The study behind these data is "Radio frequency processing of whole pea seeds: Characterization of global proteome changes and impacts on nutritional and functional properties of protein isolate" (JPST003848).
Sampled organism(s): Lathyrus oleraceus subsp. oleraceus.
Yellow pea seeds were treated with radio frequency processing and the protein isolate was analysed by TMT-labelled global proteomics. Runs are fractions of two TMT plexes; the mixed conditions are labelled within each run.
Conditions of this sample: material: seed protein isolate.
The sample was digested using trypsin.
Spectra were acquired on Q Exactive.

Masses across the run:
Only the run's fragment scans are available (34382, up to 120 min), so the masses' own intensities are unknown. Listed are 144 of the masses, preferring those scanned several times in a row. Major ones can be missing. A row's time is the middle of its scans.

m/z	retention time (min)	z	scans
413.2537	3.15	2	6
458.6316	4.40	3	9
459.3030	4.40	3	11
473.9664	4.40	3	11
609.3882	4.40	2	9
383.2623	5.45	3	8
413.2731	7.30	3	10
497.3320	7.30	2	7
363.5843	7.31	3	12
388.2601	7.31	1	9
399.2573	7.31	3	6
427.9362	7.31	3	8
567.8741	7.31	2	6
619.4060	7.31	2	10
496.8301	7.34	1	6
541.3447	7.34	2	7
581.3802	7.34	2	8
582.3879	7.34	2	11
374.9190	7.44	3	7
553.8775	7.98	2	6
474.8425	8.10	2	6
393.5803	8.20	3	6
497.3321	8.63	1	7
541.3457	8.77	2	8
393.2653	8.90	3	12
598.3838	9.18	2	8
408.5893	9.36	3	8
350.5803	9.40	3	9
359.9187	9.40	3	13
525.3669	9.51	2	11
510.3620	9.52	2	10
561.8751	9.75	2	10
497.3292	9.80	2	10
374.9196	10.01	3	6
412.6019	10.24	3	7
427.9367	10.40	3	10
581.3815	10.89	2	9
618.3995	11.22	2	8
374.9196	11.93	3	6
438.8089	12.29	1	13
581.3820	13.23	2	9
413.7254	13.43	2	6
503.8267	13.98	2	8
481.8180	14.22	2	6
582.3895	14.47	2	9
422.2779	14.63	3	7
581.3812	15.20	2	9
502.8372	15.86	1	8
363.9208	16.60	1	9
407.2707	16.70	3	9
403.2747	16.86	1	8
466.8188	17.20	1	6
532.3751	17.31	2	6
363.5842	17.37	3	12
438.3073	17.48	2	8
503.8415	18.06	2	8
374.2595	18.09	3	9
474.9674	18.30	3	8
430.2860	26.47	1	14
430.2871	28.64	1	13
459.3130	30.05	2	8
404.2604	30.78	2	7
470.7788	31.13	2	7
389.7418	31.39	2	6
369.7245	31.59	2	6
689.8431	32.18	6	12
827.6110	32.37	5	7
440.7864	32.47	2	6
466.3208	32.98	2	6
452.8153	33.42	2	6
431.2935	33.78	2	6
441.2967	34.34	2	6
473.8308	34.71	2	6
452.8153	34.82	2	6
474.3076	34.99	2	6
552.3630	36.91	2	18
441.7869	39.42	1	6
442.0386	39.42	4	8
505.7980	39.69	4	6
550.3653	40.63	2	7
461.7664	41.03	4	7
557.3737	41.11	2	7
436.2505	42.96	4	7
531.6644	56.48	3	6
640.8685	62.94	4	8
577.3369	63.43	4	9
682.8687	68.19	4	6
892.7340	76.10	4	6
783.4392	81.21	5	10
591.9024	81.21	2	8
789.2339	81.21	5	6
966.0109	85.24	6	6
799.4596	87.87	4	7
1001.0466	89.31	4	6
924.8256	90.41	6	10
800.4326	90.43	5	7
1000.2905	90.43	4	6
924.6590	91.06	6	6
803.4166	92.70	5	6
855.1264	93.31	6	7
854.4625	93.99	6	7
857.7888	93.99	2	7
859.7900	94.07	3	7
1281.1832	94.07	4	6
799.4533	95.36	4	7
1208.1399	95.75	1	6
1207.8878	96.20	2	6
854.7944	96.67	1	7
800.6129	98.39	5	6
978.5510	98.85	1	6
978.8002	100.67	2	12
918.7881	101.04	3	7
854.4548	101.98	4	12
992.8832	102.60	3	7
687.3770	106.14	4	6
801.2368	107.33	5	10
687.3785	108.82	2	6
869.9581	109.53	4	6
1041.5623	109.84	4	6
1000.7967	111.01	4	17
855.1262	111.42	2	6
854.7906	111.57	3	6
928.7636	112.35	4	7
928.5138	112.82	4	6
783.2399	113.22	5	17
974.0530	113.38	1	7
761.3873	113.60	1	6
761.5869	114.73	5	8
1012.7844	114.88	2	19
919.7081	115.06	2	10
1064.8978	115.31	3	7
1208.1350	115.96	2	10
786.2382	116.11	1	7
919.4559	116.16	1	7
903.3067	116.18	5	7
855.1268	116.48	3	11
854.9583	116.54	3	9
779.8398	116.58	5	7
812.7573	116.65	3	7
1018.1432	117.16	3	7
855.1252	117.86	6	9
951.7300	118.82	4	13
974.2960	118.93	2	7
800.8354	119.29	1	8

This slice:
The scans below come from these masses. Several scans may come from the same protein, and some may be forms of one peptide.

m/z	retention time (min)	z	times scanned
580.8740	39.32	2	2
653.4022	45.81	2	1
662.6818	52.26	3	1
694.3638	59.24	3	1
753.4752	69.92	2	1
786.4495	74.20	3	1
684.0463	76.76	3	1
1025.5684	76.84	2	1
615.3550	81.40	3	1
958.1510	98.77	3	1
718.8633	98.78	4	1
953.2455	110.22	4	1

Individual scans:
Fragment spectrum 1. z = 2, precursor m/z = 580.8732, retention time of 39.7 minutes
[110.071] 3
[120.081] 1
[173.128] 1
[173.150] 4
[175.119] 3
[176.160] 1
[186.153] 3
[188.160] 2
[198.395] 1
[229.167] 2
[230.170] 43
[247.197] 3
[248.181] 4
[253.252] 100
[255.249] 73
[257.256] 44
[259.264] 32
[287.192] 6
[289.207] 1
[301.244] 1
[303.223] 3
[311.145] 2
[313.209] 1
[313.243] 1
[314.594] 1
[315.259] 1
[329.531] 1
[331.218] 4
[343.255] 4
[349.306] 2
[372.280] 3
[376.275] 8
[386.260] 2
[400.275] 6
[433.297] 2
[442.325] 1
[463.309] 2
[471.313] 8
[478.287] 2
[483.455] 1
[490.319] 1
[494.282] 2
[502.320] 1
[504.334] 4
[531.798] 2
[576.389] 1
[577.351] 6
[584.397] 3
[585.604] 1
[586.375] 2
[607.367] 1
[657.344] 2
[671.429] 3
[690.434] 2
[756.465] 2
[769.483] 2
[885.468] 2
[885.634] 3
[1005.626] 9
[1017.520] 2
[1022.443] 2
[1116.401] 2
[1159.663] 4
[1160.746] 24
Ion assignments:
- 230.170: intact tag
- 287.192: b1+
- 372.280: a2+
- 376.275: y1+
- 400.275: b2+
- 471.313: b3+
- 490.319: y2+
- 577.351: y3+
- 584.397: b4+
- 671.429: b5+
- 690.434: y4+
- 1160.746: prec+
Putative IDs:
#1 (tmt)-GLAISNK(tmt): high

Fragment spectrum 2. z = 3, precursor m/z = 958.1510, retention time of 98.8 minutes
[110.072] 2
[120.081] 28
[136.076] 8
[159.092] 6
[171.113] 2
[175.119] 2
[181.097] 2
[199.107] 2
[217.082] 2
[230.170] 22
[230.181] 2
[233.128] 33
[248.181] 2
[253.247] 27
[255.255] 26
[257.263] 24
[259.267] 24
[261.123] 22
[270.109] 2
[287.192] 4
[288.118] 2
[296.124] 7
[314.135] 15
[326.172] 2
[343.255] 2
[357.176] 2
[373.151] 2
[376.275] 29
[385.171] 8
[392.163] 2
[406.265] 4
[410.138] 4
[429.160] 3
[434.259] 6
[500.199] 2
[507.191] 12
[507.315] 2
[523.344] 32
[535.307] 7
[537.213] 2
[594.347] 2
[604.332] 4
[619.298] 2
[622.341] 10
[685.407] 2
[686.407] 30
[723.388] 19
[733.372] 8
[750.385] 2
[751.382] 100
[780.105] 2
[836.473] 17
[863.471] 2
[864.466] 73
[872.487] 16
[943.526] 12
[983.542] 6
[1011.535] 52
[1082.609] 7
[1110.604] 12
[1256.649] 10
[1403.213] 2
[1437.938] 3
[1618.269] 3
Ion assignments:
- 120.081: imm. F
- 136.076: imm. Y
- 159.092: imm. W
- 171.113: int PT-CO
- 181.097: int PT-H2O
- 199.107: int PT
- 217.082: int SE
- 230.170: intact tag
- 233.128: int PY-CO
- 261.123: int PY
- 270.109: int TDA-H2O
- 287.192: b1+
- 288.118: int TDA
- 296.124: int DPT-H2O
- 314.135: int DPT
- 373.151: int DAW
- 376.275: y1+
- 385.171: int PTDA
- 392.163: int PYM
- 406.265: a2+
- 410.138: int YMD
- 429.160: int DPTD
- 434.259: b2+
- 507.191: int PYMD
- 507.315: a3+
- 523.344: y2+
- 535.307: b3+
- 594.347: a4+
- 604.332: b4-H2O+
- 622.341: b4+
- 686.407: y3+
- 723.388: a5+
- 733.372: b5-H2O+
- 751.382: b5+
- 836.473: a6+
- 864.466: b6+
- 872.487: y4+
- 943.526: y5+
- 983.542: a7+
- 1011.535: b7+
- 1082.609: a8+
- 1110.604: b8+
- 1256.649: y8+
Putative IDs:
#1 (tmt)-GFTSELFVPYMDPTDAWYFK(tmt): very high

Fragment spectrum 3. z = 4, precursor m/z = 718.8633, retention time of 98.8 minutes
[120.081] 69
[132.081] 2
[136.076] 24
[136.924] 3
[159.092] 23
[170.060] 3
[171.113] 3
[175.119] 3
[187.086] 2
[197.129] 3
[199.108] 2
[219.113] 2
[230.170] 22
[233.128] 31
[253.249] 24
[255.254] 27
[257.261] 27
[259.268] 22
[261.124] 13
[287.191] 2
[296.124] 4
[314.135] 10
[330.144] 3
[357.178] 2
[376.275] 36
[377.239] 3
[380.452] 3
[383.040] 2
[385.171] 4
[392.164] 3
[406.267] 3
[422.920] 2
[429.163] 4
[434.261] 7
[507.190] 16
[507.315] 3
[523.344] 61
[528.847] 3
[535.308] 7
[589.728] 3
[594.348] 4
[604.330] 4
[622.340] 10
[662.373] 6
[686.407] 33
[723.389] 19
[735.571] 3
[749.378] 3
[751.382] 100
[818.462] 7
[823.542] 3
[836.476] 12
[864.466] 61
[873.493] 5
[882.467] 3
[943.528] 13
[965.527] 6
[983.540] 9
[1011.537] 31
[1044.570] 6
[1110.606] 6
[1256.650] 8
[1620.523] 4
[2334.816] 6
Same neutral mass as scan 2, in a different charge state and at about the same time. Shared peaks include that scan's b6+, b7+, b8+, y1+, y2+, y3+, y5+ and y8+.
Ion assignments:
- 120.081: imm. F
- 136.076: imm. Y
- 159.092: imm. W
- 171.113: int PT-CO
- 197.129: int VP
- 199.108: int PT
- 230.170: intact tag
- 233.128: int PY-CO
- 261.124: int PY
- 287.191: b1+
- 296.124: int DPT-H2O
- 314.135: int DPT
- 376.275: y1+
- 385.171: int PTDA
- 392.164: int PYM
- 406.267: a2+
- 429.163: int DPTD
- 434.261: b2+
- 507.190: int PYMD
- 507.315: a3+
- 523.344: y2+
- 535.308: b3+
- 594.348: a4+
- 604.330: b4-H2O+
- 622.340: b4+
- 686.407: y3+
- 723.389: a5+
- 751.382: b5+
- 836.476: a6+
- 864.466: b6+
- 943.528: y5+
- 983.540: a7+
- 1011.537: b7+
- 1110.606: b8+
- 1256.650: y8+
Putative IDs:
#1 (tmt)-GFTSELFVPYMDPTDAWYFK(tmt): very high

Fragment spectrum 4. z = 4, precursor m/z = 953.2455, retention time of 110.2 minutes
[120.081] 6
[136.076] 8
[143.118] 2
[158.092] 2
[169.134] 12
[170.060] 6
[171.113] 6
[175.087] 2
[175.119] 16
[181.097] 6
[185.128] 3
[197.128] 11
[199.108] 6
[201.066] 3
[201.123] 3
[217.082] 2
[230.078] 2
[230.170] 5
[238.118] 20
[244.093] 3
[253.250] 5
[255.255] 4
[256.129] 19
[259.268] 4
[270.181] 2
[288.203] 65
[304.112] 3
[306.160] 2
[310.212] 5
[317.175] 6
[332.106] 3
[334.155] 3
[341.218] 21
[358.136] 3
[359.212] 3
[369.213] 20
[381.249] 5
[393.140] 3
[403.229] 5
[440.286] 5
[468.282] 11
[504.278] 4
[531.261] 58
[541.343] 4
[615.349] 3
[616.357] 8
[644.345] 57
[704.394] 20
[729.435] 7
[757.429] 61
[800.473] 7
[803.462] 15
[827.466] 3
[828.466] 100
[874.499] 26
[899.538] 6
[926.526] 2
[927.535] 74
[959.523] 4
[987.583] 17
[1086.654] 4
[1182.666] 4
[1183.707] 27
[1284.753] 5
Ion assignments: nothing assigned
Putative IDs: not identified

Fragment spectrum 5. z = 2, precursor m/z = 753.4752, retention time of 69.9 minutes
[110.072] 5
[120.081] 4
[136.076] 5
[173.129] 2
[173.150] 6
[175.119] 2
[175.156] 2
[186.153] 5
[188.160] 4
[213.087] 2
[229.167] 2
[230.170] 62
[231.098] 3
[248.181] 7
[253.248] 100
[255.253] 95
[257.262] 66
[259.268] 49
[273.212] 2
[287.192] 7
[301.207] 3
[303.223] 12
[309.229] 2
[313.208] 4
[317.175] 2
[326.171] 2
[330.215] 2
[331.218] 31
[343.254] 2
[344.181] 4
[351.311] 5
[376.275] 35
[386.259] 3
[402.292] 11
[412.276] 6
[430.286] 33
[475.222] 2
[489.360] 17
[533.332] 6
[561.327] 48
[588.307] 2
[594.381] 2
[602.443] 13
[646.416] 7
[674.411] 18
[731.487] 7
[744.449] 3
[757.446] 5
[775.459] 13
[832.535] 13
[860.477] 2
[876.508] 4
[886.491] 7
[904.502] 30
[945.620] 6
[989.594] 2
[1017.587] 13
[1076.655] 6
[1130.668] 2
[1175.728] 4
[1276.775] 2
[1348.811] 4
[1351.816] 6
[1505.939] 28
Ion assignments:
- 230.170: intact tag
- 303.223: a1+
- 326.171: int ITE-H2O
- 331.218: b1+
- 344.181: int ITE
- 376.275: y1+
- 402.292: a2+
- 412.276: b2-H2O+
- 430.286: b2+
- 475.222: int MITE
- 489.360: y2+
- 533.332: a3+
- 561.327: b3+
- 602.443: y3+
- 646.416: a4+
- 674.411: b4+
- 731.487: y4+
- 757.446: b5-H2O+
- 775.459: b5+
- 832.535: y5+
- 876.508: a6+
- 886.491: b6-H2O+
- 904.502: b6+
- 945.620: y6+
- 989.594: a7+
- 1017.587: b7+
- 1076.655: y7+
- 1130.668: b8+
- 1175.728: y8+
- 1505.939: prec+
Putative IDs:
#1 (tmt)-TVMITELIK(tmt): very high

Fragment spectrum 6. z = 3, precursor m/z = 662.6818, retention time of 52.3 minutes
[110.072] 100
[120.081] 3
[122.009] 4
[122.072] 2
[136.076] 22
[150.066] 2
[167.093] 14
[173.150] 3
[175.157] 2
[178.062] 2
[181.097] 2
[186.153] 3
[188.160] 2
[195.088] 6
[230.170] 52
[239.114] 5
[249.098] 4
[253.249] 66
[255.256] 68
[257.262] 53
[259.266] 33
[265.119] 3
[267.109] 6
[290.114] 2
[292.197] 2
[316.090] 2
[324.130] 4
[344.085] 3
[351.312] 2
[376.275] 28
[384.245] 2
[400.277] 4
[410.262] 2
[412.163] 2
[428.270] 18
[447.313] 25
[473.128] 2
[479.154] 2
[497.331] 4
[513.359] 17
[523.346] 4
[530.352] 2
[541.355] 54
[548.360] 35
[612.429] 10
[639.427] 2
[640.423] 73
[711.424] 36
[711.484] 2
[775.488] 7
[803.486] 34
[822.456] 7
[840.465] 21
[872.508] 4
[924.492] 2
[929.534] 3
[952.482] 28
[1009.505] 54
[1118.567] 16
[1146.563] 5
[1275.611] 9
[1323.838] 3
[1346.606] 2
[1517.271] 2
Ion assignments:
- 110.072: imm. H
- 136.076: imm. Y
- 167.093: int GH-CO
- 195.088: int GH
- 230.170: intact tag
- 239.114: int HE-CO
- 249.098: int HE-H2O
- 265.119: int YT
- 267.109: int HE
- 324.130: int GHE
- 344.085: int C[+45.9877]GH
- 376.275: y1+
- 400.277: a2+
- 410.262: b2-H2O+
- 428.270: b2+
- 447.313: y2+
- 473.128: int C[+45.9877]GHE
- 513.359: a3+
- 523.346: b3-H2O+
- 530.352: y3-H2O+
- 541.355: b3+
- 548.360: y3+
- 612.429: a4+
- 640.423: b4+
- 711.424: y4+
- 775.488: a5+
- 803.486: b5+
- 822.456: y5-H2O+
- 840.465: y5+
- 924.492: a6+
- 952.482: b6+
- 1009.505: b7+
- 1118.567: a8+
- 1146.563: b8+
- 1275.611: b9+
- 1346.606: y9+
Putative IDs:
#1 [+229.1629]-PTLVYC[+45.9877]GHEYTAK[+229.1629]: high

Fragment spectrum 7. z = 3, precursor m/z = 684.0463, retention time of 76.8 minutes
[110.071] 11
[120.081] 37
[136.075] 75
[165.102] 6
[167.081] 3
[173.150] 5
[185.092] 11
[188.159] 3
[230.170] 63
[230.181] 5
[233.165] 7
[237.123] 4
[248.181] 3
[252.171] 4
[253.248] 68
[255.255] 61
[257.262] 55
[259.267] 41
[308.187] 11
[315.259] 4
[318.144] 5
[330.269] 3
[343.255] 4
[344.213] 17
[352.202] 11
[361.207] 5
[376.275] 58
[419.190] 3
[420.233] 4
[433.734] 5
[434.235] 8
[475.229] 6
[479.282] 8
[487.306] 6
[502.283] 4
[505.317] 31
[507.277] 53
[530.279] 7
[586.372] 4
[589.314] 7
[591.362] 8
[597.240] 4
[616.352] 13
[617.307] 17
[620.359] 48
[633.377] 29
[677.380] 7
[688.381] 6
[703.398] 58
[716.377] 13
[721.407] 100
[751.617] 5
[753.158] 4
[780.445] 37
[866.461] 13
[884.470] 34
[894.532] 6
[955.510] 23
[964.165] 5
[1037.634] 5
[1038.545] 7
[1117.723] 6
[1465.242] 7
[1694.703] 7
Ion assignments:
- 120.081: imm. F
- 136.075: imm. Y
- 230.170: intact tag
- 308.187: y3-H2O++
- 344.213: b1+
- 376.275: y1+
- 479.282: a2+
- 487.306: y2-H2O+
- 505.317: y2+
- 507.277: b2+
- 616.352: y3-NH3+
- 620.359: b3+
- 633.377: y3+
- 703.398: b4-H2O+
- 721.407: b4+
- 780.445: y4+
- 866.461: b5-H2O+
- 884.470: b5+
- 955.510: b6+
- 1038.545: b7-H2O+
Putative IDs:
#1 (tmt)-NYITYATTLFQEK(tmt): very high

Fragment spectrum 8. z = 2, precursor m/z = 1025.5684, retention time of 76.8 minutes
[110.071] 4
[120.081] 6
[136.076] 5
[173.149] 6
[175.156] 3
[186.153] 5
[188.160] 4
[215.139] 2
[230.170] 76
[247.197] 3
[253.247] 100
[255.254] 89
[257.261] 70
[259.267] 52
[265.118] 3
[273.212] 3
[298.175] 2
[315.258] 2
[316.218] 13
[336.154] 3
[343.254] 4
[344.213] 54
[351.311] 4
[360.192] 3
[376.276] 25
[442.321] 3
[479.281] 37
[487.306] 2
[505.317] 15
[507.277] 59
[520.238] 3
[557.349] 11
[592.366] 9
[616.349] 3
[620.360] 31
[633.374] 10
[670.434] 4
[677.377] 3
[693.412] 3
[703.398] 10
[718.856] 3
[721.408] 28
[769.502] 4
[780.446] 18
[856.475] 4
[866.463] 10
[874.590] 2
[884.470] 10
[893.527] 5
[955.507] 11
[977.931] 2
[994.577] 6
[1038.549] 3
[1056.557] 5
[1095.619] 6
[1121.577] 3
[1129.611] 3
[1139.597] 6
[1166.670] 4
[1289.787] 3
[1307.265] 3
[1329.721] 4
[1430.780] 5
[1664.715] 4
Same neutral mass as scan 7, at another charge and at about the same time. Recurring here: scan 7's b3+, b4+, b5+, b6+, y1+, y2+, y3+ and y4+.
Ion assignments:
- 120.081: imm. F
- 136.076: imm. Y
- 215.139: int IT
- 230.170: intact tag
- 265.118: int TY
- 316.218: a1+
- 336.154: int TYA
- 344.213: b1+
- 376.276: y1+
- 479.281: a2+
- 487.306: y2-H2O+
- 505.317: y2+
- 507.277: b2+
- 592.366: a3+
- 616.349: y3-NH3+
- 620.360: b3+
- 633.374: y3+
- 693.412: a4+
- 703.398: b4-H2O+
- 721.408: b4+
- 780.446: y4+
- 856.475: a5+
- 866.463: b5-H2O+
- 884.470: b5+
- 893.527: y5+
- 955.507: b6+
- 994.577: y6+
- 1038.549: b7-H2O+
- 1056.557: b7+
- 1095.619: y7+
- 1139.597: b8-H2O+
- 1166.670: y8+
- 1329.721: y9+
- 1430.780: y10+
Putative IDs:
#1 (tmt)-NYITYATTLFQEK(tmt): very high

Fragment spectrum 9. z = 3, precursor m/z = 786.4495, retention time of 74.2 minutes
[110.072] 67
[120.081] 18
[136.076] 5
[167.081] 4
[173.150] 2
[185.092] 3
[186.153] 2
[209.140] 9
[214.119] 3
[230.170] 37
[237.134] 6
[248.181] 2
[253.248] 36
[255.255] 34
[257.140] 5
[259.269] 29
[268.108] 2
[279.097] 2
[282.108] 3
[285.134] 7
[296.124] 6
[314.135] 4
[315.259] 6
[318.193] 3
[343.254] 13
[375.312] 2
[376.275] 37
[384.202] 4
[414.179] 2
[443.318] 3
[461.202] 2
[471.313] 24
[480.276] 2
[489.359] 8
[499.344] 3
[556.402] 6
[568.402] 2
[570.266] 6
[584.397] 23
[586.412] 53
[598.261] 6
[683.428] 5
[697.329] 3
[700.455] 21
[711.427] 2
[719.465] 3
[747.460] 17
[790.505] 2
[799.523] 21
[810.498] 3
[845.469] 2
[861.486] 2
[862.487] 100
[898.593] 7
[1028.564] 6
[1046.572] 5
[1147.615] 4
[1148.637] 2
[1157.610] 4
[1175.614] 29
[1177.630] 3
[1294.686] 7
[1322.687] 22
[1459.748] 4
Ion assignments:
- 110.072: imm. H
- 120.081: imm. F
- 136.076: imm. Y
- 167.081: int PS-H2O
- 185.092: int PS
- 209.140: int HV-CO
- 214.119: int VN
- 230.170: intact tag
- 237.134: int HV
- 257.140: int FH-CO
- 279.097: int YD
- 285.134: int FH
- 296.124: int PSE-H2O
- 314.135: int PSE
- 315.259: a1+
- 343.254: b1+
- 376.275: y1+
- 384.202: int FHV
- 414.179: int EFH
- 443.318: a2+
- 461.202: int PSEF
- 471.313: b2+
- 489.359: y2+
- 556.402: a3+
- 568.402: y3-H2O+
- 584.397: b3+
- 586.412: y3+
- 598.261: int PSEFH
- 683.428: y4-NH3+
- 697.329: int PSEFHV
- 700.455: y4+
- 719.465: a4+
- 747.460: b4+
- 799.523: y5+
- 845.469: b5-NH3+
- 862.487: b5+
- 898.593: y6+
- 1028.564: b7-H2O+
- 1046.572: b7+
- 1147.615: a8+
- 1157.610: b8-H2O+
- 1175.614: b8+
- 1294.686: a9+
- 1322.687: b9+
- 1459.748: b10+
Putative IDs:
#1 (tmt)-LQLYDPSEFHVVNPLK(tmt): very high

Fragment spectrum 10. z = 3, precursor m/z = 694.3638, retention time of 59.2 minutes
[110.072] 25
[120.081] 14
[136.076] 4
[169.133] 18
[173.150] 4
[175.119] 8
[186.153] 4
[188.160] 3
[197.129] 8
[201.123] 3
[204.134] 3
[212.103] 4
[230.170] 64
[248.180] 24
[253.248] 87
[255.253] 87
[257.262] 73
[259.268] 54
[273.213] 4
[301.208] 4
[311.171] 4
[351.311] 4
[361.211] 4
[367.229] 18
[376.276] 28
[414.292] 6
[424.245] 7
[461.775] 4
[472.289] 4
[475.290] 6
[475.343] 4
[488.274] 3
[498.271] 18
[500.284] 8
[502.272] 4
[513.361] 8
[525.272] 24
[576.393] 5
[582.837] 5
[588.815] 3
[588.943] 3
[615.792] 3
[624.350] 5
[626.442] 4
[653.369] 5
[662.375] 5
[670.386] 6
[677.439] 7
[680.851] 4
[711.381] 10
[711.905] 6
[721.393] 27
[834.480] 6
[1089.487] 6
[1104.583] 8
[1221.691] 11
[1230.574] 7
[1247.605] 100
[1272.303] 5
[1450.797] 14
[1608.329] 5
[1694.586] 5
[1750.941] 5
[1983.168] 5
Ion assignments:
- 120.081: imm. F
- 230.170: intact tag
- 361.211: b1+
- 376.276: y1+
- 500.284: b2-NH3+
- 502.272: b6++
- 525.272: y2+
- 615.792: b8-NH3++
- 680.851: b9++
- 711.381: b4-NH3+
- 721.393: y4+
- 834.480: y5+
- 1230.574: b8-NH3+
- 1247.605: b8+
Putative IDs:
#1 [+229.1629]-MRPNFQEDLPVC[+45.9877]K[+229.1629]: high

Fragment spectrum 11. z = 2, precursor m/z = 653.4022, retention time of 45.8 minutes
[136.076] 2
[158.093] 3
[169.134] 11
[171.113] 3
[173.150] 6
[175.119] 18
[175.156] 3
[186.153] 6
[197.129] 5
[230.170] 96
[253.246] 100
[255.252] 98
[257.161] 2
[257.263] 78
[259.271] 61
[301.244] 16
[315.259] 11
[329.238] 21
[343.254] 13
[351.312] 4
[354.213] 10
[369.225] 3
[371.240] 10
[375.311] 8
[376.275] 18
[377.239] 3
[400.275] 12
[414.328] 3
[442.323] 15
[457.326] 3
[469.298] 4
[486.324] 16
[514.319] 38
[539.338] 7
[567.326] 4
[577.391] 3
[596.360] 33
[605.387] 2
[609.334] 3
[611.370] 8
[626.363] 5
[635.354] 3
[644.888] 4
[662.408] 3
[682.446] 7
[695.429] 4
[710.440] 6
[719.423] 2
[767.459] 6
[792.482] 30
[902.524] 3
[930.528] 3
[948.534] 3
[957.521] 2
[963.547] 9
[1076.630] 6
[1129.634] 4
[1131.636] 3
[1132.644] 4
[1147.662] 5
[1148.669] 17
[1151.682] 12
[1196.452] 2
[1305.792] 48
Ion assignments:
- 136.076: imm. Y
- 230.170: intact tag
- 315.259: a1+
- 343.254: b1+
- 376.275: y1+
- 400.275: b2+
- 486.324: a3+
- 514.319: b3+
- 539.338: y2+
- 596.360: y3+
- 611.370: b4+
- 644.888: prec-NH3++
- 682.446: a5+
- 695.429: y4+
- 710.440: b5+
- 767.459: b6+
- 792.482: y5+
- 902.524: a7+
- 930.528: b7+
- 963.547: y7+
- 1305.792: prec+
Putative IDs:
#1 (tmt)-LGNPVGYK(tmt): very high

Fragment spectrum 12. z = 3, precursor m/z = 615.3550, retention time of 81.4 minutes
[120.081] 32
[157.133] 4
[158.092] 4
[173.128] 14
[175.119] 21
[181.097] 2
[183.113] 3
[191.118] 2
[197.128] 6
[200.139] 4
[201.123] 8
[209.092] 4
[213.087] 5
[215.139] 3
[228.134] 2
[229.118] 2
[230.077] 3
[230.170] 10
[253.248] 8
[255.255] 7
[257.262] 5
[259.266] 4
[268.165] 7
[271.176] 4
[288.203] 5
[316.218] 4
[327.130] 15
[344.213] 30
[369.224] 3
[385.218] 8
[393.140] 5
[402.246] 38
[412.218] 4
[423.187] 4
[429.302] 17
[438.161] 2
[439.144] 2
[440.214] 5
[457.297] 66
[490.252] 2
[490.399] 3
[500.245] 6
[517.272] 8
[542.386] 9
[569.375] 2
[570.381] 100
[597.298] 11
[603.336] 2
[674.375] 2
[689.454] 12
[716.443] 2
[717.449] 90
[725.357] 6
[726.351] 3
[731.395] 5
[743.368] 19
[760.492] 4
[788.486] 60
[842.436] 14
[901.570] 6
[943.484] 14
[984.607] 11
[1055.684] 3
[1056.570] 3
Ion assignments:
- 120.081: imm. F
- 158.092: y1-NH3+
- 173.128: int TV-CO
- 175.119: y1+
- 183.113: int TV-H2O
- 197.128: int LT-H2O
- 200.139: int NL-CO
- 201.123: int TV
- 213.087: int PD
- 215.139: int LT
- 228.134: int NL
- 229.118: int VE
- 230.077: int DN
- 230.170: intact tag
- 271.176: y2-NH3+
- 288.203: y2+
- 316.218: a1+
- 327.130: int PDN
- 344.213: b1+
- 385.218: y3-NH3+
- 402.246: y3+
- 429.302: a2+
- 440.214: int PDNL
- 457.297: b2+
- 500.245: y4-NH3+
- 517.272: y4+
- 542.386: a3+
- 570.381: b3+
- 597.298: y5-NH3+
- 689.454: a4+
- 717.449: b4+
- 725.357: y6-H2O+
- 743.368: y6+
- 760.492: a5+
- 788.486: b5+
- 842.436: y7+
- 901.570: b6+
- 943.484: y8+
- 984.607: b7-H2O+
- 1056.570: y9+
Putative IDs:
#1 (tmt)-NLLFALTVEPDNLR: very high

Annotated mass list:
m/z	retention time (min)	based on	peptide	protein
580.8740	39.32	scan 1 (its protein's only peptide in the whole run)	(tmt)-GLAISNK(tmt)	Protein pleiotropic regulator prl2 (A0A9D5BMT7) (rests on one peptide)
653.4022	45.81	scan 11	(tmt)-LGNPVGYK(tmt)	Amine oxidase (A0A9D4WPS3)
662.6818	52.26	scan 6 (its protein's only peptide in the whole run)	[+229.1629]-PTLVYC[+45.9877]GHEYTAK[+229.1629]	hydroxyacylglutathione hydrolase (A0A9D5B4P6) (rests on one peptide)
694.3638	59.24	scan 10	[+229.1629]-MRPNFQEDLPVC[+45.9877]K[+229.1629]	Amine oxidase (A0A9D4WPS3)
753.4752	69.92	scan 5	(tmt)-TVMITELIK(tmt)	DNA/RNA-binding protein Alba-like domain-containing protein (A0A9D5AGX4)
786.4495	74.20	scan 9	(tmt)-LQLYDPSEFHVVNPLK(tmt)	Amine oxidase (A0A9D4WPS3)
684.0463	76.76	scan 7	(tmt)-NYITYATTLFQEK(tmt)	DNA/RNA-binding protein Alba-like domain-containing protein (A0A9D5AGX4)
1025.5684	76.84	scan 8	(tmt)-NYITYATTLFQEK(tmt)	DNA/RNA-binding protein Alba-like domain-containing protein (A0A9D5AGX4)
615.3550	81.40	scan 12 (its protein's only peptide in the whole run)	(tmt)-NLLFALTVEPDNLR	hydroxyacylglutathione hydrolase (A0A9D5B4P6) (rests on one peptide)
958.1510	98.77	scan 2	(tmt)-GFTSELFVPYMDPTDAWYFK(tmt)	Amine oxidase (A0A9D4WPS3)
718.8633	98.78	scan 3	(tmt)-GFTSELFVPYMDPTDAWYFK(tmt)	Amine oxidase (A0A9D4WPS3)
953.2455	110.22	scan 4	no label	-

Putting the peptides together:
- Scans 2, 3, 9, 10 and 11: 4 peptides of Amine oxidase (KIW84_053182, A0A9D4WPS3). These scans cover residues 352-371, 577-592, 596-603 and 715-727 of its 732 residues.
- Scans 5, 7 and 8: 2 peptides of DNA/RNA-binding protein Alba-like domain-containing protein (KIW84_052054, A0A9D5AGX4). These scans cover residues 31-43 and 60-68 of its 247 residues.
- Scans 6 and 12: 2 peptides of hydroxyacylglutathione hydrolase (KIW84_021973, A0A9D5B4P6). These scans cover residues 167-193 of its 258 residues.